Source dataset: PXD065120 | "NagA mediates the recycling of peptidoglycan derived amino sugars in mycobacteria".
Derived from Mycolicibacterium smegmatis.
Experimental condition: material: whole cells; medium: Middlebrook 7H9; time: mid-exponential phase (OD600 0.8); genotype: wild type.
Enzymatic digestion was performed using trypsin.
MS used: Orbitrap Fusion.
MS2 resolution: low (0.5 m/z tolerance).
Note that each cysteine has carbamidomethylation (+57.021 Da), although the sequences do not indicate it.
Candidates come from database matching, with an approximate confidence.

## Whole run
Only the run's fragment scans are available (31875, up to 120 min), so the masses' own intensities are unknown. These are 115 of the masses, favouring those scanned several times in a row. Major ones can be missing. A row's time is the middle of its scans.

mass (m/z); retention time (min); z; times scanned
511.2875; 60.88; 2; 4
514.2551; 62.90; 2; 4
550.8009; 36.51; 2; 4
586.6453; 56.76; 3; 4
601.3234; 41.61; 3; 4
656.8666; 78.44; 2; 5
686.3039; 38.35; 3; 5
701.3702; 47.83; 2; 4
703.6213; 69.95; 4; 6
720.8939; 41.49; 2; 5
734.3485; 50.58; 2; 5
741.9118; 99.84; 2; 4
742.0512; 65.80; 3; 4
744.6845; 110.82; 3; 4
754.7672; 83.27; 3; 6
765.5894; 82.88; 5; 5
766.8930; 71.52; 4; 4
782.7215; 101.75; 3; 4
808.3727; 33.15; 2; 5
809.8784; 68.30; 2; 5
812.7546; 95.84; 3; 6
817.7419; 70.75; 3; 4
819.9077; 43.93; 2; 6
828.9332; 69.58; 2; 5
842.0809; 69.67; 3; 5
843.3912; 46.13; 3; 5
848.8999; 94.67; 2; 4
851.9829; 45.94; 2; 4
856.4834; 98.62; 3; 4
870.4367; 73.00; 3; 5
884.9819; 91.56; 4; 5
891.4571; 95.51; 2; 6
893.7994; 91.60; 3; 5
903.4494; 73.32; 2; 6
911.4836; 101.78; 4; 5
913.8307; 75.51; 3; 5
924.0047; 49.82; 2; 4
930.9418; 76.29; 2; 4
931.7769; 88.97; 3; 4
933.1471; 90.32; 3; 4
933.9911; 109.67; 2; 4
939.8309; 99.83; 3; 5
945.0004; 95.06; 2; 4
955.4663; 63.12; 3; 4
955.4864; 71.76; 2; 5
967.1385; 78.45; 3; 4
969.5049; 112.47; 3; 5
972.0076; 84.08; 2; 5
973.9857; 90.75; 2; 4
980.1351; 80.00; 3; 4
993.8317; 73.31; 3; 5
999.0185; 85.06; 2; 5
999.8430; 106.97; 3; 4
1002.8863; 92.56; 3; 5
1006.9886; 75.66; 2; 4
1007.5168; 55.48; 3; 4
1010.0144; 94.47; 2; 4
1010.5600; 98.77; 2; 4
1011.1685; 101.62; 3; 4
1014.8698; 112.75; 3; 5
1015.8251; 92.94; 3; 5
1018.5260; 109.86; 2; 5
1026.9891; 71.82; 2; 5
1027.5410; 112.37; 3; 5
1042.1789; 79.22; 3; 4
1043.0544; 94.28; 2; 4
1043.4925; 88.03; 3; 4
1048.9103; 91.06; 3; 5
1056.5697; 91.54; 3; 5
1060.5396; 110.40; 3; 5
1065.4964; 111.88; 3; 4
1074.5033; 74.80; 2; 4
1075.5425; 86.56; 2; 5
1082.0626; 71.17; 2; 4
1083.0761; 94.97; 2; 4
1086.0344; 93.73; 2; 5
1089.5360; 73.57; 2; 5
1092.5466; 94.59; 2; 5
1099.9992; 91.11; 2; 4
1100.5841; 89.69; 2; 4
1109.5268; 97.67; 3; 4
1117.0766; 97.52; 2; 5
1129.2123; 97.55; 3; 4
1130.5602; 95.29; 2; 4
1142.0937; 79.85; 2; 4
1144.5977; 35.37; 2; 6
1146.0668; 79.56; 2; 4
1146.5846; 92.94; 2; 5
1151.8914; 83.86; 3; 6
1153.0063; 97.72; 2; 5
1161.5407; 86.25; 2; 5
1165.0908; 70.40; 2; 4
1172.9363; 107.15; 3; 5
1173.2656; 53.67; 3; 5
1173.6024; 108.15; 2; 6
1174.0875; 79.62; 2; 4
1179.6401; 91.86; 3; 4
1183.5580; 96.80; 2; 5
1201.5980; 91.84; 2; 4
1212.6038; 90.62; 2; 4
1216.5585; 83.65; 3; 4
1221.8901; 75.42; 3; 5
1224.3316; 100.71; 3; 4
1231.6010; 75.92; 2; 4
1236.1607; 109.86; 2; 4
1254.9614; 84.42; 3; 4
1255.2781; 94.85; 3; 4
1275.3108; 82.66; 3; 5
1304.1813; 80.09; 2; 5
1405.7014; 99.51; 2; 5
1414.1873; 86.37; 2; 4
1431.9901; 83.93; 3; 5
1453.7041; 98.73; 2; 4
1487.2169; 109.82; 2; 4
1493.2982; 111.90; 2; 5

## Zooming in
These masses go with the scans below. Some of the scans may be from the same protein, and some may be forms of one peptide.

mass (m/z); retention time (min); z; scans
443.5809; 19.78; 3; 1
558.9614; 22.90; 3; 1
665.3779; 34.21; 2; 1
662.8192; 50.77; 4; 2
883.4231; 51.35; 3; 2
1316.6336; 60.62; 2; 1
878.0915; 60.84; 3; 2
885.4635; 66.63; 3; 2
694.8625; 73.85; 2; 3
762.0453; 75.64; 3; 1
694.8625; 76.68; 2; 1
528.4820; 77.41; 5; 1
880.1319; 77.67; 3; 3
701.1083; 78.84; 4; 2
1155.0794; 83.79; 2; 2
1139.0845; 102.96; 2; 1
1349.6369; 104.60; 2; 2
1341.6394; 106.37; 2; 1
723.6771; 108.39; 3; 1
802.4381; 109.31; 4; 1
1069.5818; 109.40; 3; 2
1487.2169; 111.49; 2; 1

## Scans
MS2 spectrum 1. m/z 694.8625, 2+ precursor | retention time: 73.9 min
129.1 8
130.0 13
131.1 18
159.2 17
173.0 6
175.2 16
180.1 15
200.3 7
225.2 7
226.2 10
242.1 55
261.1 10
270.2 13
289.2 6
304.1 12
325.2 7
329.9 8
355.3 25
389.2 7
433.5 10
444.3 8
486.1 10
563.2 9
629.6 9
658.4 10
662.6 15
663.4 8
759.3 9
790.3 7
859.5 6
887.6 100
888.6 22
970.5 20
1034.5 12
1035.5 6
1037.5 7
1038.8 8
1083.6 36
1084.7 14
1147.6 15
Leading candidate: IQIM[+15.9949]PQVWAMR, 99%
Source protein: Isocitrate dehydrogenase [NADP] (MSMEG_1654, A0QSZ3)
Assigned peaks:
129.1 8 ?
130.0 13 ?
131.1 18 ?
159.2 17 immonium W
173.0 6 ?
175.2 16 y1
180.1 15 ?
200.3 7 ?
225.2 7 b2-NH3
226.2 10 ?
242.1 55 b2
261.1 10 ?
270.2 13 ?
289.2 6 y2-NH3
304.1 12 ?
325.2 7 ?
329.9 8 ?
355.3 25 b3
389.2 7 ?
433.5 10 ?
444.3 8 y7 2+
486.1 10 ?
563.2 9 y4
629.6 9 ?
658.4 10 ?
662.6 15 y5
663.4 8 y5 isotope
759.3 9 ?
790.3 7 y6
859.5 6 ?
887.6 100 y7
888.6 22 y7 isotope
970.5 20 ?
1034.5 12 y8
1035.5 6 y8 isotope
1037.5 7 ?
1038.8 8 ?
1083.6 36 b9
1084.7 14 b9 isotope
1147.6 15 y9

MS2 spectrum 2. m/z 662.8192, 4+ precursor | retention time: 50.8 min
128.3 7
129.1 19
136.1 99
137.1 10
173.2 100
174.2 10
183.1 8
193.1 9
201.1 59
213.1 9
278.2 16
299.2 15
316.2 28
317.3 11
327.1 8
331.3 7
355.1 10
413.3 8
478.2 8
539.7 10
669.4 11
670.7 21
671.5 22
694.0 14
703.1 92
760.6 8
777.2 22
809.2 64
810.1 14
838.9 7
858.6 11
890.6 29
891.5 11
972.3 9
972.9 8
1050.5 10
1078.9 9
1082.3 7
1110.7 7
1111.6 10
Leading candidate: TVDIGGYYYPDPEKTSEVM[+15.9949]RPSK, 99%
Source protein: Isocitrate dehydrogenase [NADP] (MSMEG_1654, A0QSZ3)
Assigned peaks:
128.3 7 ?
129.1 19 y1-H2O
136.1 99 immonium Y
137.1 10 ?
173.2 100 a2
174.2 10 ?
183.1 8 b2-H2O
193.1 9 ?
201.1 59 b2
213.1 9 ?
278.2 16 ?
299.2 15 ?
316.2 28 b3
317.3 11 ?
327.1 8 ?
331.3 7 y3
355.1 10 ?
413.3 8 ?
478.2 8 ?
539.7 10 y14 3+
669.4 11 ?
670.7 21 ?
671.5 22 b12 2+
694.0 14 y12-H2O 2+
703.1 92 y12 2+
760.6 8 y13 2+
777.2 22 ?
809.2 64 y14 2+
810.1 14 ?
838.9 7 ?
858.6 11 ?
890.6 29 y15 2+
891.5 11 ?
972.3 9 y16 2+
972.9 8 ?
1050.5 10 y9
1078.9 9 ?
1082.3 7 y18 2+
1110.7 7 y19 2+
1111.6 10 b10-H2O

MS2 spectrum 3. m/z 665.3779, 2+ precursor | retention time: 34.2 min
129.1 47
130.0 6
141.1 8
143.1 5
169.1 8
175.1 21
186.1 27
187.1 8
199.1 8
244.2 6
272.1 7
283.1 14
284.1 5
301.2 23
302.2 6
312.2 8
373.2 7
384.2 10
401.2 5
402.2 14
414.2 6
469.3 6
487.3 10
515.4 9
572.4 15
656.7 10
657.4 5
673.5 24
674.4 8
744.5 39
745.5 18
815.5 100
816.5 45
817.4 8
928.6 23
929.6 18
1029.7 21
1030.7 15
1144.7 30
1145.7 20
Leading candidate: GKDTIAATGNILR, 99%
Source protein: Isocitrate dehydrogenase [NADP] (MSMEG_1654, A0QSZ3)
Assigned peaks:
129.1 47 ?
130.0 6 ?
141.1 8 ?
143.1 5 ?
169.1 8 b2-NH3
175.1 21 y1
186.1 27 b2
187.1 8 ?
199.1 8 ?
244.2 6 ?
272.1 7 ?
283.1 14 b3-H2O
284.1 5 ?
301.2 23 b3
302.2 6 ?
312.2 8 ?
373.2 7 ?
384.2 10 b4-H2O
401.2 5 y3
402.2 14 b4
414.2 6 ?
469.3 6 ?
487.3 10 a5
515.4 9 b5 or y4
572.4 15 y5
656.7 10 prec-H2O 2+
657.4 5 b7
673.5 24 y6
674.4 8 y6 isotope
744.5 39 y7
745.5 18 y7 isotope
815.5 100 y8
816.5 45 y8 isotope
817.4 8 ?
928.6 23 y9
929.6 18 b10
1029.7 21 y10
1030.7 15 y10 isotope
1144.7 30 y11
1145.7 20 y11 isotope

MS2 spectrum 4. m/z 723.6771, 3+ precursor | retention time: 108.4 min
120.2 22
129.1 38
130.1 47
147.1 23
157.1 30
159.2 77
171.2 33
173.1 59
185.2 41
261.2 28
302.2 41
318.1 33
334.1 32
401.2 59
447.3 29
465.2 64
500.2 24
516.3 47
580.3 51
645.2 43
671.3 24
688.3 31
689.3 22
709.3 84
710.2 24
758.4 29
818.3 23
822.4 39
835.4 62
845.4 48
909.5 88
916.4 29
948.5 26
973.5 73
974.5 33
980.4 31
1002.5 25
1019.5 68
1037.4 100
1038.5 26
Leading candidate: WDSLGEFLALGASLEDM[+15.9949]GNK, 99%
Source protein: Isocitrate dehydrogenase [NADP] (MSMEG_1654, A0QSZ3)
Assigned peaks:
120.2 22 immonium F
129.1 38 y1-H2O
130.1 47 ?
147.1 23 y1
157.1 30 ?
159.2 77 immonium W
171.2 33 ?
173.1 59 ?
185.2 41 ?
261.2 28 y2
302.2 41 b2
318.1 33 y3
334.1 32 ?
401.2 59 ?
447.3 29 y4-H2O
465.2 64 y4
500.2 24 ?
516.3 47 ?
580.3 51 y5
645.2 43 ?
671.3 24 b6-NH3
688.3 31 b6
689.3 22 ?
709.3 84 y6
710.2 24 y6 isotope
758.4 29 ?
818.3 23 b7-NH3
822.4 39 y7
835.4 62 b7
845.4 48 ?
909.5 88 y8
916.4 29 ?
948.5 26 b8
973.5 73 ?
974.5 33 ?
980.4 31 y9
1002.5 25 ?
1019.5 68 b9
1037.4 100 y10
1038.5 26 y10 isotope

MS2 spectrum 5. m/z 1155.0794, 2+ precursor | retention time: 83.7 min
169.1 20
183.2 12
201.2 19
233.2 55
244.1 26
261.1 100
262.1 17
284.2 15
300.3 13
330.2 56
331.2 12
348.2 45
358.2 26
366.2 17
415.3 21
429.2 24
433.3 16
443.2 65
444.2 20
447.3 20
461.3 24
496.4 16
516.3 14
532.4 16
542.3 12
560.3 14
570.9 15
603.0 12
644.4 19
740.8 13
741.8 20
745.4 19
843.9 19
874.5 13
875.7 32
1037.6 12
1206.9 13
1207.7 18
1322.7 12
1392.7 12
Leading candidate: M[+15.9949]LSIVPLM[+15.9949]AGGGLYETGAGGSAPK, 99%
Source protein: Isocitrate dehydrogenase [NADP] (MSMEG_1654, A0QSZ3)
Assigned peaks:
169.1 20 ?
183.2 12 ?
201.2 19 ?
233.2 55 a2
244.1 26 y2
261.1 100 b2
262.1 17 ?
284.2 15 ?
300.3 13 ?
330.2 56 b3-H2O
331.2 12 ?
348.2 45 b3
358.2 26 ?
366.2 17 ?
415.3 21 ?
429.2 24 ?
433.3 16 a4
443.2 65 b4-H2O
444.2 20 b4-H2O isotope
447.3 20 ?
461.3 24 b4
496.4 16 ?
516.3 14 y6
532.4 16 a5
542.3 12 b5-H2O
560.3 14 b5
570.9 15 ?
603.0 12 ?
644.4 19 y8
740.8 13 ?
741.8 20 ?
745.4 19 y9
843.9 19 ?
874.5 13 y10
875.7 32 y19 2+
1037.6 12 y11
1206.9 13 ?
1207.7 18 y13
1322.7 12 ?
1392.7 12 y16

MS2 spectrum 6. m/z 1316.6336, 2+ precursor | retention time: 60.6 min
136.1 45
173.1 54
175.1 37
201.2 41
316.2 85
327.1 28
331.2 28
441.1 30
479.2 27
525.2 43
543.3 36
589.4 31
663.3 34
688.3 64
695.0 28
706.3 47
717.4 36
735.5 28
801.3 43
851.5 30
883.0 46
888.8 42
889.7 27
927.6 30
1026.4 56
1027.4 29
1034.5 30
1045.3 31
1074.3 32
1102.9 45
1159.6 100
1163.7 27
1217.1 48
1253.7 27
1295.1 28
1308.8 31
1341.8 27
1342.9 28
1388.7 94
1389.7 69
Against scan 2, this peptide measures about 16.00 Da lighter. The peaks in common include that scan's b2, b3 and y3. Shifted by that mass, divided by the ion's charge: scan 2's y9 to 1034.5, y12 2+ to 695.0, y14 2+ to 801.3, y18 2+ to 1074.3, y19 2+ to 1102.9.
Leading candidate: TVDIGGYYYPDPEKTSEVMRPSK, 99%
Source protein: Isocitrate dehydrogenase [NADP] (MSMEG_1654, A0QSZ3)
Assigned peaks:
136.1 45 immonium Y
173.1 54 a2
175.1 37 ?
201.2 41 b2
316.2 85 b3
327.1 28 ?
331.2 28 y3
441.1 30 ?
479.2 27 ?
525.2 43 b6-H2O
543.3 36 b6
589.4 31 ?
663.3 34 ?
688.3 64 b7-H2O
695.0 28 y12 2+
706.3 47 b7
717.4 36 y6
735.5 28 ?
801.3 43 y14 2+
851.5 30 b8-H2O
883.0 46 ?
888.8 42 ?
889.7 27 ?
927.6 30 ?
1026.4 56 ?
1027.4 29 ?
1034.5 30 y9
1045.3 31 ?
1074.3 32 y18 2+
1102.9 45 y19 2+
1159.6 100 ?
1163.7 27 ?
1217.1 48 y21 2+
1253.7 27 ?
1295.1 28 ?
1308.8 31 ?
1341.8 27 b12
1342.9 28 b12 isotope
1388.7 94 y12
1389.7 69 y12 isotope

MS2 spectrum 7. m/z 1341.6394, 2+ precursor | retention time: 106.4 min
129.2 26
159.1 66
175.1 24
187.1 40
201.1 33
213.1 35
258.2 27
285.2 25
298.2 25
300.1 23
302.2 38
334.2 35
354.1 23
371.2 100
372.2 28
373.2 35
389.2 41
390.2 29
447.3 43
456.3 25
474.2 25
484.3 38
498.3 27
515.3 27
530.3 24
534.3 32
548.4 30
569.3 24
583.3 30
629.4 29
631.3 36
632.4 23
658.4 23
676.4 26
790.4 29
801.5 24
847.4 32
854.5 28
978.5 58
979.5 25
Leading candidate: WDSLGEFLALGASLEDMGNKTGNEK, 90%
Source protein: Isocitrate dehydrogenase [NADP] (MSMEG_1654, A0QSZ3)
Assigned peaks:
129.2 26 y1-H2O
159.1 66 ?
175.1 24 ?
187.1 40 ?
201.1 33 ?
213.1 35 ?
258.2 27 y2-H2O
285.2 25 ?
298.2 25 ?
300.1 23 ?
302.2 38 b2
334.2 35 ?
354.1 23 ?
371.2 100 b3-H2O
372.2 28 ?
373.2 35 y3-NH3
389.2 41 b3
390.2 29 y3
447.3 43 y4
456.3 25 ?
474.2 25 a4
484.3 38 b4-H2O
498.3 27 ?
515.3 27 ?
530.3 24 y5-H2O
534.3 32 ?
548.4 30 y5
569.3 24 ?
583.3 30 ?
629.4 29 ?
631.3 36 ?
632.4 23 ?
658.4 23 y6-H2O
676.4 26 y6
790.4 29 y7
801.5 24 ?
847.4 32 y8
854.5 28 ?
978.5 58 y9
979.5 25 y9 isotope

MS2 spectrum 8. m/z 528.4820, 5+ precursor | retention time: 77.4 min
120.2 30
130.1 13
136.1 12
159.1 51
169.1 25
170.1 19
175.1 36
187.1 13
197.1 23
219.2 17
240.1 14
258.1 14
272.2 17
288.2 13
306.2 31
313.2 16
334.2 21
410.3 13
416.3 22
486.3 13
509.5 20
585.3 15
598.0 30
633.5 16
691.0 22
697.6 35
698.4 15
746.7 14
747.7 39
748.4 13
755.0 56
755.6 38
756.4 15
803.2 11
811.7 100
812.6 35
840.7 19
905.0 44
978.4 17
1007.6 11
Leading candidate: LSGMPVVFWLDTERPHEVELRK, 90%
Source protein: Isocitrate dehydrogenase [NADP] (MSMEG_1654, A0QSZ3)
Assigned peaks:
120.2 30 immonium F
130.1 13 ?
136.1 12 ?
159.1 51 immonium W
169.1 25 ?
170.1 19 ?
175.1 36 ?
187.1 13 ?
197.1 23 ?
219.2 17 ?
240.1 14 b3-H2O
258.1 14 b3
272.2 17 ?
288.2 13 ?
306.2 31 ?
313.2 16 ?
334.2 21 ?
410.3 13 ?
416.3 22 y3
486.3 13 b5
509.5 20 b9 2+
585.3 15 b6
598.0 30 ?
633.5 16 ?
691.0 22 ?
697.6 35 y11 2+
698.4 15 ?
746.7 14 ?
747.7 39 ?
748.4 13 ?
755.0 56 y12 2+
755.6 38 ?
756.4 15 ?
803.2 11 ?
811.7 100 y13 2+
812.6 35 ?
840.7 19 ?
905.0 44 ?
978.4 17 y15 2+
1007.6 11 y8

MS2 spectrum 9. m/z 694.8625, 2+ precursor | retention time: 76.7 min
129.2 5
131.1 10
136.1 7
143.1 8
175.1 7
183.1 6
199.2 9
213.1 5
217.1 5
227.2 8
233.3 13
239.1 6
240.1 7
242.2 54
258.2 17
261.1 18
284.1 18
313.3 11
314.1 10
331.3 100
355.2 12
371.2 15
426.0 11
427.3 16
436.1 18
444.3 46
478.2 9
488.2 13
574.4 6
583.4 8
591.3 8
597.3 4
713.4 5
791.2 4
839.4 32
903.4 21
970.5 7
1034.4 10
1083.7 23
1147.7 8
The same precursor as scan 1, but 3 min later. A modification may sit on another residue here, which would move the fragments between the two sites. The peaks in common include that scan's b2, b3, y1, y8 and y9.
Leading candidate: IQIMPQVWAM[+15.9949]R, 75%; or IQIM[+15.9949]PQVWAMR, 20%
Same sequence; the site is what is uncertain.
Source protein: Isocitrate dehydrogenase [NADP] (MSMEG_1654, A0QSZ3)
Assigned peaks, taking the likeliest candidate:
129.2 5 ?
131.1 10 ?
136.1 7 ?
143.1 8 ?
175.1 7 y1
183.1 6 ?
199.2 9 ?
213.1 5 ?
217.1 5 ?
227.2 8 ?
233.3 13 ?
239.1 6 ?
240.1 7 ?
242.2 54 b2
258.2 17 ?
261.1 18 ?
284.1 18 ?
313.3 11 ?
314.1 10 ?
331.3 100 ?
355.2 12 b3
371.2 15 ?
426.0 11 ?
427.3 16 ?
436.1 18 ?
444.3 46 ?
478.2 9 ?
488.2 13 ?
574.4 6 y9 2+
583.4 8 b5
591.3 8 ?
597.3 4 ?
713.4 5 ?
791.2 4 ?
839.4 32 ?
903.4 21 y7
970.5 7 ?
1034.4 10 y8
1083.7 23 ?
1147.7 8 y9

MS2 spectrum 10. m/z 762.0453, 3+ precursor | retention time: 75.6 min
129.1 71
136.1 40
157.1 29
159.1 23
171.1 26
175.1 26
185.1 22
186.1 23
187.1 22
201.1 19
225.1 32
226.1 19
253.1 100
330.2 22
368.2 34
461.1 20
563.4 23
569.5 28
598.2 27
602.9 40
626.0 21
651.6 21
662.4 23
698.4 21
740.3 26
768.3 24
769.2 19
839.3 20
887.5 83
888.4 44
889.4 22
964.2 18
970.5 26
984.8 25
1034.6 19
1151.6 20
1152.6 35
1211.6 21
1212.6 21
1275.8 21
Relative to scan 1, this peptide measures about 895.40 Da heavier. The peaks in common include scan 1's y1, y4, y5, y7 and y8.
Leading candidate: DHDTEGLKIQIM[+15.9949]PQVWAMR, 99%
Source protein: Isocitrate dehydrogenase [NADP] (MSMEG_1654, A0QSZ3)
Assigned peaks:
129.1 71 ?
136.1 40 ?
157.1 29 y1-H2O
159.1 23 immonium W
171.1 26 ?
175.1 26 y1
185.1 22 ?
186.1 23 ?
187.1 22 ?
201.1 19 ?
225.1 32 a2
226.1 19 ?
253.1 100 b2
330.2 22 ?
368.2 34 b3
461.1 20 ?
563.4 23 y4
569.5 28 b10 2+
598.2 27 b5
602.9 40 ?
626.0 21 b11 2+
651.6 21 ?
662.4 23 y5
698.4 21 ?
740.3 26 a7
768.3 24 b7
769.2 19 ?
839.3 20 ?
887.5 83 y7
888.4 44 y7 isotope
889.4 22 ?
964.2 18 ?
970.5 26 ?
984.8 25 ?
1034.6 19 y8
1151.6 20 ?
1152.6 35 ?
1211.6 21 ?
1212.6 21 ?
1275.8 21 y10

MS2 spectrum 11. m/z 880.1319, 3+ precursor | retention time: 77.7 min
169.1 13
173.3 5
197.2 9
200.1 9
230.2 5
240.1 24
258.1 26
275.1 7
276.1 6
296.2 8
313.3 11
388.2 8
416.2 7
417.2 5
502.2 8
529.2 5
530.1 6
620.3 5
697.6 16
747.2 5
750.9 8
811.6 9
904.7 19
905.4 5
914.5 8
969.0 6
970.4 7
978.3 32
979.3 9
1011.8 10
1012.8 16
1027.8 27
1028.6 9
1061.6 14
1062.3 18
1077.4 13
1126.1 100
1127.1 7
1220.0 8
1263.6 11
The same neutral mass as scan 8, at another charge and at about the same time. The peaks in common include that scan's b3, y11 2+, y13 2+ and y15 2+.
Leading candidate: LSGMPVVFWLDTERPHEVELRK, 90%
Source protein: Isocitrate dehydrogenase [NADP] (MSMEG_1654, A0QSZ3)
Assigned peaks:
169.1 13 ?
173.3 5 a2
197.2 9 ?
200.1 9 ?
230.2 5 a3
240.1 24 b3-H2O
258.1 26 b3
275.1 7 ?
276.1 6 ?
296.2 8 ?
313.3 11 ?
388.2 8 ?
416.2 7 ?
417.2 5 ?
502.2 8 ?
529.2 5 ?
530.1 6 ?
620.3 5 ?
697.6 16 y11 2+
747.2 5 ?
750.9 8 y18 3+
811.6 9 y13 2+
904.7 19 y14 2+
905.4 5 ?
914.5 8 ?
969.0 6 y15-H2O 2+
970.4 7 ?
978.3 32 y15 2+
979.3 9 ?
1011.8 10 ?
1012.8 16 ?
1027.8 27 y16 2+
1028.6 9 ?
1061.6 14 ?
1062.3 18 ?
1077.4 13 y17 2+
1126.1 100 ?
1127.1 7 ?
1220.0 8 y20 2+
1263.6 11 y21 2+

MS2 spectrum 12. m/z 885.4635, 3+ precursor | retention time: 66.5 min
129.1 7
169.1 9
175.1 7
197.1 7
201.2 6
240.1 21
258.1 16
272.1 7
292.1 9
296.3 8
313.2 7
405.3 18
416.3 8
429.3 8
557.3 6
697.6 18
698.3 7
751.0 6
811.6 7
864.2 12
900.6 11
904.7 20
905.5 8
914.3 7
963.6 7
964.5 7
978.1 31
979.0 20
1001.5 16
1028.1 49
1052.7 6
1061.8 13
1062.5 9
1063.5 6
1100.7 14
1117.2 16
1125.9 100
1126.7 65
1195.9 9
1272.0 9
Against scan 11, this peptide measures about 15.99 Da heavier. The peaks in common include that scan's b3, y11 2+, y13 2+, y14 2+, y15 2+ and y18 3+.
Leading candidate: LSGM[+15.9949]PVVFWLDTERPHEVELRK, 90%
Source protein: Isocitrate dehydrogenase [NADP] (MSMEG_1654, A0QSZ3)
Assigned peaks:
129.1 7 y1-H2O
169.1 9 ?
175.1 7 ?
197.1 7 ?
201.2 6 b2
240.1 21 b3-H2O
258.1 16 b3
272.1 7 ?
292.1 9 ?
296.3 8 ?
313.2 7 ?
405.3 18 b4
416.3 8 y3
429.3 8 ?
557.3 6 ?
697.6 18 y11 2+
698.3 7 ?
751.0 6 y18 3+
811.6 7 y13 2+
864.2 12 b15-H2O 2+
900.6 11 ?
904.7 20 y14 2+
905.5 8 ?
914.3 7 ?
963.6 7 ?
964.5 7 ?
978.1 31 y15 2+
979.0 20 ?
1001.5 16 ?
1028.1 49 ?
1052.7 6 ?
1061.8 13 ?
1062.5 9 ?
1063.5 6 ?
1100.7 14 ?
1117.2 16 ?
1125.9 100 y18 2+
1126.7 65 ?
1195.9 9 ?
1272.0 9 ?

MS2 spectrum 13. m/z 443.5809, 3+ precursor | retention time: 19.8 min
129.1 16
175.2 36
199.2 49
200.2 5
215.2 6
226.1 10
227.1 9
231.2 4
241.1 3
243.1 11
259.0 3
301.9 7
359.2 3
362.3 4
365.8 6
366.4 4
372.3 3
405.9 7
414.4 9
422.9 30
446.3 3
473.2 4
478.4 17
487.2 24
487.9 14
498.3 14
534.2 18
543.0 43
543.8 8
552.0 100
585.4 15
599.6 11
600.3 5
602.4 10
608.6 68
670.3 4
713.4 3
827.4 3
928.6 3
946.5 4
Leading candidate: LLEENKSPSRR, 99%
Source protein: Isocitrate dehydrogenase [NADP] (MSMEG_1654, A0QSZ3)
Assigned peaks:
129.1 16 ?
175.2 36 y1
199.2 49 a2
200.2 5 ?
215.2 6 ?
226.1 10 ?
227.1 9 ?
231.2 4 ?
241.1 3 ?
243.1 11 b4 2+
259.0 3 ?
301.9 7 y5 2+
359.2 3 ?
362.3 4 ?
365.8 6 y6 2+
366.4 4 ?
372.3 3 ?
405.9 7 ?
414.4 9 ?
422.9 30 y7 2+
446.3 3 ?
473.2 4 ?
478.4 17 y8-H2O 2+
487.2 24 y8 2+
487.9 14 ?
498.3 14 y4-NH3
534.2 18 ?
543.0 43 y9-H2O 2+
543.8 8 ?
552.0 100 y9 2+
585.4 15 y5-NH3
599.6 11 y10-H2O 2+ or b5
600.3 5 ?
602.4 10 y5
608.6 68 y10 2+
670.3 4 ?
713.4 3 ?
827.4 3 y7-NH3
928.6 3 ?
946.5 4 ?

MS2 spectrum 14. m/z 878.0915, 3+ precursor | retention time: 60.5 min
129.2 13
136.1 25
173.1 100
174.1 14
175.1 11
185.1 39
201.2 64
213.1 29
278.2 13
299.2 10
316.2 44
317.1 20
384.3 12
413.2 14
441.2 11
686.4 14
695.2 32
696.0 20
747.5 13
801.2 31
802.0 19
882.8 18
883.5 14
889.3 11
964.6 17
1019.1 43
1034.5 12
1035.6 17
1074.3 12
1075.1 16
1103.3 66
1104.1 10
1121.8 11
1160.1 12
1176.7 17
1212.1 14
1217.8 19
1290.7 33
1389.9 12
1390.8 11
Same neutral mass as scan 6, in a different charge state and at about the same time. Recurring here: scan 6's b2, b3, y9, y12 2+, y14 2+ and y18 2+.
Leading candidate: TVDIGGYYYPDPEKTSEVMRPSK, 90%
Source protein: Isocitrate dehydrogenase [NADP] (MSMEG_1654, A0QSZ3)
Assigned peaks:
129.2 13 y1-H2O
136.1 25 immonium Y
173.1 100 a2
174.1 14 ?
175.1 11 ?
185.1 39 ?
201.2 64 b2
213.1 29 ?
278.2 13 ?
299.2 10 ?
316.2 44 b3
317.1 20 ?
384.3 12 ?
413.2 14 ?
441.2 11 ?
686.4 14 y12-NH3 2+ or y12-H2O 2+
695.2 32 y12 2+
696.0 20 ?
747.5 13 ?
801.2 31 y14 2+
802.0 19 ?
882.8 18 y15 2+
883.5 14 ?
889.3 11 ?
964.6 17 ?
1019.1 43 ?
1034.5 12 y9
1035.6 17 ?
1074.3 12 y18 2+
1075.1 16 ?
1103.3 66 ?
1104.1 10 ?
1121.8 11 ?
1160.1 12 ?
1176.7 17 ?
1212.1 14 ?
1217.8 19 ?
1290.7 33 ?
1389.9 12 ?
1390.8 11 ?

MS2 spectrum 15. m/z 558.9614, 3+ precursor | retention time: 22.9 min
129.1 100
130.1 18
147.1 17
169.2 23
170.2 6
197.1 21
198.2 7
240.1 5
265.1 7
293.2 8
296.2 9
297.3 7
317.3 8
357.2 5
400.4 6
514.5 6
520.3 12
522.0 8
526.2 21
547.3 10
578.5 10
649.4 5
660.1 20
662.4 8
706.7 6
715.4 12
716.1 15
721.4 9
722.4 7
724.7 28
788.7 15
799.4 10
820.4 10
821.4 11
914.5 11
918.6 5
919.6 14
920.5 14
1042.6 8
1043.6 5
Leading candidate: VKEYLKDHDTEGLK, 99%
Source protein: Isocitrate dehydrogenase [NADP] (MSMEG_1654, A0QSZ3)
Assigned peaks:
129.1 100 y1-H2O
130.1 18 ?
147.1 17 y1
169.2 23 ?
170.2 6 ?
197.1 21 ?
198.2 7 ?
240.1 5 ?
265.1 7 ?
293.2 8 b7 3+
296.2 9 ?
297.3 7 ?
317.3 8 y3
357.2 5 b3
400.4 6 y7 2+
514.5 6 ?
520.3 12 b4
522.0 8 y9 2+
526.2 21 y13 3+
547.3 10 y5
578.5 10 y10 2+
649.4 5 ?
660.1 20 y11 2+
662.4 8 y6
706.7 6 ?
715.4 12 y12-H2O 2+
716.1 15 ?
721.4 9 ?
722.4 7 ?
724.7 28 y12 2+
788.7 15 y13 2+
799.4 10 y7
820.4 10 ?
821.4 11 ?
914.5 11 y8
918.6 5 ?
919.6 14 ?
920.5 14 ?
1042.6 8 y9
1043.6 5 y9 isotope

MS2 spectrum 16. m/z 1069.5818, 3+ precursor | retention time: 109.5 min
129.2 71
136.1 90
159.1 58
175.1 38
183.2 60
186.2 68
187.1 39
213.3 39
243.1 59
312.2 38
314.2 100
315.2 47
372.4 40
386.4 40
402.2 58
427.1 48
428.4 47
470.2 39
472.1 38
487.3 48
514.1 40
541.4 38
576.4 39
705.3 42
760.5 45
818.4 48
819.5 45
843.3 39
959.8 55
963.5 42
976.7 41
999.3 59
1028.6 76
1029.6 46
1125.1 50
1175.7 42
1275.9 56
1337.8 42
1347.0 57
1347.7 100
Leading candidate: GKDTIAATGNILRDYLTDLFPILELGTSAK, 90%
Source protein: Isocitrate dehydrogenase [NADP] (MSMEG_1654, A0QSZ3)
Assigned peaks:
129.2 71 ?
136.1 90 immonium Y
159.1 58 ?
175.1 38 ?
183.2 60 ?
186.2 68 b2
187.1 39 ?
213.3 39 ?
243.1 59 ?
312.2 38 ?
314.2 100 ?
315.2 47 ?
372.4 40 ?
386.4 40 ?
402.2 58 b4
427.1 48 ?
428.4 47 ?
470.2 39 ?
472.1 38 ?
487.3 48 ?
514.1 40 ?
541.4 38 ?
576.4 39 y6
705.3 42 y7
760.5 45 ?
818.4 48 y8
819.5 45 ?
843.3 39 ?
959.8 55 b18 2+
963.5 42 ?
976.7 41 ?
999.3 59 ?
1028.6 76 y10
1029.6 46 y10 isotope
1125.1 50 ?
1175.7 42 y11
1275.9 56 y23 2+
1337.8 42 ?
1347.0 57 y25 2+
1347.7 100 ?

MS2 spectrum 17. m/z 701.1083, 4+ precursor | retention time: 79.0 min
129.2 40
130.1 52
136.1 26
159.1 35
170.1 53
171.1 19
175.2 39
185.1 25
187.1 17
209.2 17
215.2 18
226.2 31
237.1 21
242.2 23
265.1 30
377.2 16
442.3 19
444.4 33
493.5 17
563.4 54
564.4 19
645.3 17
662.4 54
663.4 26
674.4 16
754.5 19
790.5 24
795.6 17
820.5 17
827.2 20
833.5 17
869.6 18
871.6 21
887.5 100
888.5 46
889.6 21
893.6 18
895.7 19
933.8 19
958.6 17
Relative to scan 10, this peptide measures about 517.29 Da heavier. Recurring here: that scan's y1, y4, y5 and y7.
Leading candidate: EYLKDHDTEGLKIQIMPQVWAMR, 90%
Source protein: Isocitrate dehydrogenase [NADP] (MSMEG_1654, A0QSZ3)
Assigned peaks:
129.2 40 ?
130.1 52 ?
136.1 26 immonium Y
159.1 35 immonium W
170.1 53 ?
171.1 19 ?
175.2 39 y1
185.1 25 ?
187.1 17 ?
209.2 17 ?
215.2 18 ?
226.2 31 ?
237.1 21 ?
242.2 23 ?
265.1 30 a2
377.2 16 y3
442.3 19 ?
444.4 33 y7 2+
493.5 17 ?
563.4 54 y4
564.4 19 y4 isotope
645.3 17 y5-NH3
662.4 54 y5
663.4 26 y5 isotope
674.4 16 ?
754.5 19 ?
790.5 24 y6
795.6 17 ?
820.5 17 ?
827.2 20 ?
833.5 17 ?
869.6 18 y7-H2O
871.6 21 ?
887.5 100 y7
888.5 46 y7 isotope
889.6 21 ?
893.6 18 ?
895.7 19 ?
933.8 19 ?
958.6 17 ?

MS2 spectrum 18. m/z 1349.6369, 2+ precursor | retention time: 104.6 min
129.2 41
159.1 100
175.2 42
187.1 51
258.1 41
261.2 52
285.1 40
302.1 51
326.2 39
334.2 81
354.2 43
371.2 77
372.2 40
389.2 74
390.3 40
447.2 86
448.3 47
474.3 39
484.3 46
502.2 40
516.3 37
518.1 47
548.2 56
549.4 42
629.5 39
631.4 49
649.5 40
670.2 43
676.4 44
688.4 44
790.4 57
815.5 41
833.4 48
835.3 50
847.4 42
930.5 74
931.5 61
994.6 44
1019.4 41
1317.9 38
Compared with scan 7, this peptide measures about 15.99 Da heavier. The peaks in common include that scan's b2, b3, y3, y4, y5, y6, y7 and y8. Shifted by that mass: scan 7's y9 to 994.6.
Leading candidate: WDSLGEFLALGASLEDM[+15.9949]GNKTGNEK, 99%
Source protein: Isocitrate dehydrogenase [NADP] (MSMEG_1654, A0QSZ3)
Assigned peaks:
129.2 41 y1-H2O
159.1 100 ?
175.2 42 ?
187.1 51 ?
258.1 41 ?
261.2 52 ?
285.1 40 ?
302.1 51 b2
326.2 39 ?
334.2 81 ?
354.2 43 ?
371.2 77 b3-H2O
372.2 40 ?
389.2 74 b3
390.3 40 y3
447.2 86 y4
448.3 47 ?
474.3 39 ?
484.3 46 b4-H2O
502.2 40 b4
516.3 37 ?
518.1 47 ?
548.2 56 y5
549.4 42 ?
629.5 39 ?
631.4 49 ?
649.5 40 ?
670.2 43 ?
676.4 44 y6
688.4 44 b6
790.4 57 y7
815.5 41 ?
833.4 48 ?
835.3 50 b7
847.4 42 y8
930.5 74 b8-H2O
931.5 61 ?
994.6 44 y9
1019.4 41 b9
1317.9 38 ?

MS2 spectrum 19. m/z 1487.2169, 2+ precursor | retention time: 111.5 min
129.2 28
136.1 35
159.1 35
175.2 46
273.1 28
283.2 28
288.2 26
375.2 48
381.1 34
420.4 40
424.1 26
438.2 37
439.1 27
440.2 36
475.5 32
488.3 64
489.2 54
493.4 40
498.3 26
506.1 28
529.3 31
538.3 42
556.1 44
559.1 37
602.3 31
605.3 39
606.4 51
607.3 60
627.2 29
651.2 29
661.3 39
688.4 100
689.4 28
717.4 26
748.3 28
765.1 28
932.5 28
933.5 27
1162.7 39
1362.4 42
Leading candidate: GSQFYLSLFWAQALAEQTEDAELAER, 90%
Source protein: Isocitrate dehydrogenase [NADP] (MSMEG_1654, A0QSZ3)
Assigned peaks:
129.2 28 ?
136.1 35 immonium Y
159.1 35 immonium W
175.2 46 y1
273.1 28 b3
283.2 28 ?
288.2 26 ?
375.2 48 y3
381.1 34 ?
420.4 40 b4
424.1 26 ?
438.2 37 ?
439.1 27 ?
440.2 36 ?
475.5 32 ?
488.3 64 y4
489.2 54 ?
493.4 40 ?
498.3 26 ?
506.1 28 ?
529.3 31 ?
538.3 42 ?
556.1 44 ?
559.1 37 ?
602.3 31 ?
605.3 39 ?
606.4 51 ?
607.3 60 ?
627.2 29 ?
651.2 29 ?
661.3 39 ?
688.4 100 y6
689.4 28 y6 isotope
717.4 26 ?
748.3 28 ?
765.1 28 ?
932.5 28 y8
933.5 27 ?
1162.7 39 ?
1362.4 42 ?

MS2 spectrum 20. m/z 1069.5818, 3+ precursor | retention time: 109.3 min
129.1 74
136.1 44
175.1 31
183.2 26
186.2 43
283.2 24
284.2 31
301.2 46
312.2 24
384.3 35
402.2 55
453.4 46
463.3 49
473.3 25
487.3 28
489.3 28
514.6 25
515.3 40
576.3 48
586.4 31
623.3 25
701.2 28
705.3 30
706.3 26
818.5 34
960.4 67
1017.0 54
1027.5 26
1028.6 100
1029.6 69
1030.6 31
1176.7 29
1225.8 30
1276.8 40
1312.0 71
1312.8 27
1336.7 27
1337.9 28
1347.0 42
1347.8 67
Same precursor as scan 16 and at about the same time. Shared peaks include scan 16's b2, b4, y6, y7, y8, y10 and y25 2+.
Leading candidate: GKDTIAATGNILRDYLTDLFPILELGTSAK, 90%
Source protein: Isocitrate dehydrogenase [NADP] (MSMEG_1654, A0QSZ3)
Assigned peaks:
129.1 74 y1-H2O
136.1 44 immonium Y
175.1 31 ?
183.2 26 ?
186.2 43 b2
283.2 24 b3-H2O
284.2 31 ?
301.2 46 b3
312.2 24 ?
384.3 35 b4-H2O
402.2 55 b4
453.4 46 ?
463.3 49 y5
473.3 25 ?
487.3 28 a5
489.3 28 ?
514.6 25 ?
515.3 40 b5
576.3 48 y6
586.4 31 b6
623.3 25 ?
701.2 28 ?
705.3 30 y7
706.3 26 ?
818.5 34 y8
960.4 67 b18 2+
1017.0 54 b19 2+
1027.5 26 ?
1028.6 100 y10
1029.6 69 y10 isotope
1030.6 31 ?
1176.7 29 ?
1225.8 30 ?
1276.8 40 ?
1312.0 71 ?
1312.8 27 ?
1336.7 27 ?
1337.9 28 y25-H2O 2+
1347.0 42 y25 2+
1347.8 67 ?

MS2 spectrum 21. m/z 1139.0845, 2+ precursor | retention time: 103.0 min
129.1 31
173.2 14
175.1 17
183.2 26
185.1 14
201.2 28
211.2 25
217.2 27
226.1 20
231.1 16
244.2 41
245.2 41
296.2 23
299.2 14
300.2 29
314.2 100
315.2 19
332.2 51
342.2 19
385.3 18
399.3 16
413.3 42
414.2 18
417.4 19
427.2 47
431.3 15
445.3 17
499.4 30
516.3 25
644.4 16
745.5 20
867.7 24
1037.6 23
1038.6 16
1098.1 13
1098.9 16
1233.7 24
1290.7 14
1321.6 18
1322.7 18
Relative to scan 5, this peptide measures about 31.99 Da lighter. Shared peaks include scan 5's y2, y6, y8, y9 and y11.
Leading candidate: MLSIVPLMAGGGLYETGAGGSAPK, 90%
Source protein: Isocitrate dehydrogenase [NADP] (MSMEG_1654, A0QSZ3)
Assigned peaks:
129.1 31 y1-H2O
173.2 14 ?
175.1 17 ?
183.2 26 ?
185.1 14 ?
201.2 28 ?
211.2 25 ?
217.2 27 a2
226.1 20 y2-H2O
231.1 16 ?
244.2 41 y2
245.2 41 b2
296.2 23 ?
299.2 14 ?
300.2 29 ?
314.2 100 b3-H2O
315.2 19 y3
332.2 51 b3
342.2 19 ?
385.3 18 y4-NH3
399.3 16 ?
413.3 42 ?
414.2 18 ?
417.4 19 a4
427.2 47 b4-H2O
431.3 15 ?
445.3 17 b4
499.4 30 ?
516.3 25 y6
644.4 16 y8
745.5 20 y9
867.7 24 y19 2+
1037.6 23 y11
1038.6 16 y11 isotope
1098.1 13 ?
1098.9 16 ?
1233.7 24 ?
1290.7 14 ?
1321.6 18 y15
1322.7 18 y15 isotope

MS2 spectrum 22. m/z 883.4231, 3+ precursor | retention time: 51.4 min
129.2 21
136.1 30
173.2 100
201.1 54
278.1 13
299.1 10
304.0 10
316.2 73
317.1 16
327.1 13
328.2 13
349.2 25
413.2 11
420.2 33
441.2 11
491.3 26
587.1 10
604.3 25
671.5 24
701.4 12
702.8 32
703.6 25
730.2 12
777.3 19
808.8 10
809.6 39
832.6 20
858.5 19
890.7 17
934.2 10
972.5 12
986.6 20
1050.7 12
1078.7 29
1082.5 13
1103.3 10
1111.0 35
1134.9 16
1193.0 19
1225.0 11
The same neutral mass as scan 2, in a different charge state. The peaks in common include that scan's b2, b3, b12 2+, y9, y14 2+, y15 2+ and y19 2+.
Leading candidate: TVDIGGYYYPDPEKTSEVM[+15.9949]RPSK, 90%
Source protein: Isocitrate dehydrogenase [NADP] (MSMEG_1654, A0QSZ3)
Assigned peaks:
129.2 21 y1-H2O
136.1 30 immonium Y
173.2 100 a2
201.1 54 b2
278.1 13 ?
299.1 10 ?
304.0 10 ?
316.2 73 b3
317.1 16 ?
327.1 13 ?
328.2 13 ?
349.2 25 ?
413.2 11 ?
420.2 33 ?
441.2 11 ?
491.3 26 ?
587.1 10 ?
604.3 25 ?
671.5 24 b12 2+
701.4 12 ?
702.8 32 y12 2+ or y17 3+
703.6 25 ?
730.2 12 ?
777.3 19 ?
808.8 10 y14 2+
809.6 39 ?
832.6 20 ?
858.5 19 ?
890.7 17 y15 2+
934.2 10 ?
972.5 12 ?
986.6 20 ?
1050.7 12 y9
1078.7 29 ?
1082.5 13 ?
1103.3 10 ?
1111.0 35 y19 2+
1134.9 16 ?
1193.0 19 ?
1225.0 11 y21 2+

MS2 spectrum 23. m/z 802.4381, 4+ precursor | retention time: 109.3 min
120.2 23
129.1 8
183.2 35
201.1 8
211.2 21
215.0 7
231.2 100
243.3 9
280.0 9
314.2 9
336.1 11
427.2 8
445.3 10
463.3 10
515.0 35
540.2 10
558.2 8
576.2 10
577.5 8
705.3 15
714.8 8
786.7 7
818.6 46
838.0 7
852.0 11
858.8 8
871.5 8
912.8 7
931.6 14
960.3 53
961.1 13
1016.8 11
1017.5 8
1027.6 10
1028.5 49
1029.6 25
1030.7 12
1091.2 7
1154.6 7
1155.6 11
The same neutral mass as scan 16, in a different charge state and at about the same time. Recurring here: that scan's y6, y7, y8 and y10.
Leading candidate: GKDTIAATGNILRDYLTDLFPILELGTSAK, 90%
Source protein: Isocitrate dehydrogenase [NADP] (MSMEG_1654, A0QSZ3)
Assigned peaks:
120.2 23 immonium F
129.1 8 y1-H2O
183.2 35 ?
201.1 8 y2-NH3
211.2 21 ?
215.0 7 ?
231.2 100 ?
243.3 9 ?
280.0 9 ?
314.2 9 ?
336.1 11 ?
427.2 8 ?
445.3 10 y5-H2O
463.3 10 y5
515.0 35 y10 2+ or b5
540.2 10 ?
558.2 8 ?
576.2 10 y6
577.5 8 ?
705.3 15 y7
714.8 8 ?
786.7 7 ?
818.6 46 y8
838.0 7 ?
852.0 11 b16 2+
858.8 8 ?
871.5 8 ?
912.8 7 ?
931.6 14 y9
960.3 53 b18 2+
961.1 13 ?
1016.8 11 b19 2+
1017.5 8 ?
1027.6 10 ?
1028.5 49 y10
1029.6 25 y10 isotope
1030.7 12 ?
1091.2 7 ?
1154.6 7 ?
1155.6 11 b12

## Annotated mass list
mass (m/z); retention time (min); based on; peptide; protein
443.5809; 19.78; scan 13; LLEENKSPSRR; Isocitrate dehydrogenase [NADP] (A0QSZ3)
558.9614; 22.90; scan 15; VKEYLKDHDTEGLK; Isocitrate dehydrogenase [NADP] (A0QSZ3)
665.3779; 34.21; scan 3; GKDTIAATGNILR; Isocitrate dehydrogenase [NADP] (A0QSZ3)
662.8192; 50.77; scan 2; TVDIGGYYYPDPEKTSEVM[+15.9949]RPSK; Isocitrate dehydrogenase [NADP] (A0QSZ3)
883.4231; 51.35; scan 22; TVDIGGYYYPDPEKTSEVM[+15.9949]RPSK; Isocitrate dehydrogenase [NADP] (A0QSZ3)
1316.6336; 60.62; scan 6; TVDIGGYYYPDPEKTSEVMRPSK; Isocitrate dehydrogenase [NADP] (A0QSZ3)
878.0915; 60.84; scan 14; TVDIGGYYYPDPEKTSEVMRPSK; Isocitrate dehydrogenase [NADP] (A0QSZ3)
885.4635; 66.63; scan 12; LSGM[+15.9949]PVVFWLDTERPHEVELRK; Isocitrate dehydrogenase [NADP] (A0QSZ3)
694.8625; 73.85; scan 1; IQIM[+15.9949]PQVWAMR; Isocitrate dehydrogenase [NADP] (A0QSZ3)
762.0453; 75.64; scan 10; DHDTEGLKIQIM[+15.9949]PQVWAMR; Isocitrate dehydrogenase [NADP] (A0QSZ3)
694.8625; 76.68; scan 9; IQIMPQVWAM[+15.9949]R (site uncertain); Isocitrate dehydrogenase [NADP] (A0QSZ3)
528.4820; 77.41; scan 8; LSGMPVVFWLDTERPHEVELRK; Isocitrate dehydrogenase [NADP] (A0QSZ3)
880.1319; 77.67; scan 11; LSGMPVVFWLDTERPHEVELRK; Isocitrate dehydrogenase [NADP] (A0QSZ3)
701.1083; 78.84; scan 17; EYLKDHDTEGLKIQIMPQVWAMR; Isocitrate dehydrogenase [NADP] (A0QSZ3)
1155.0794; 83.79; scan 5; M[+15.9949]LSIVPLM[+15.9949]AGGGLYETGAGGSAPK; Isocitrate dehydrogenase [NADP] (A0QSZ3)
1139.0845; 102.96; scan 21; MLSIVPLMAGGGLYETGAGGSAPK; Isocitrate dehydrogenase [NADP] (A0QSZ3)
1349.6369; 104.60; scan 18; WDSLGEFLALGASLEDM[+15.9949]GNKTGNEK; Isocitrate dehydrogenase [NADP] (A0QSZ3)
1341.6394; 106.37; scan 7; WDSLGEFLALGASLEDMGNKTGNEK; Isocitrate dehydrogenase [NADP] (A0QSZ3)
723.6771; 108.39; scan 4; WDSLGEFLALGASLEDM[+15.9949]GNK; Isocitrate dehydrogenase [NADP] (A0QSZ3)
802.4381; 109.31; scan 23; GKDTIAATGNILRDYLTDLFPILELGTSAK; Isocitrate dehydrogenase [NADP] (A0QSZ3)
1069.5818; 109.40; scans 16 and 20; GKDTIAATGNILRDYLTDLFPILELGTSAK; Isocitrate dehydrogenase [NADP] (A0QSZ3)
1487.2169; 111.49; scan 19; GSQFYLSLFWAQALAEQTEDAELAER; Isocitrate dehydrogenase [NADP] (A0QSZ3)

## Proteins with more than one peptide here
- Scans 1, 2, 3, 4, 5, 6, 7, 8, 9, 10, 11, 12, 13, 14, 15, 16, 17, 18, 19, 20, 21, 22 and 23: 13 peptides of Isocitrate dehydrogenase [NADP] (MSMEG_1654, A0QSZ3). These scans cover residues 482-503, 505-529, 538-591, 604-628, 643-653, 661-686 and 712-734 of its 743 residues.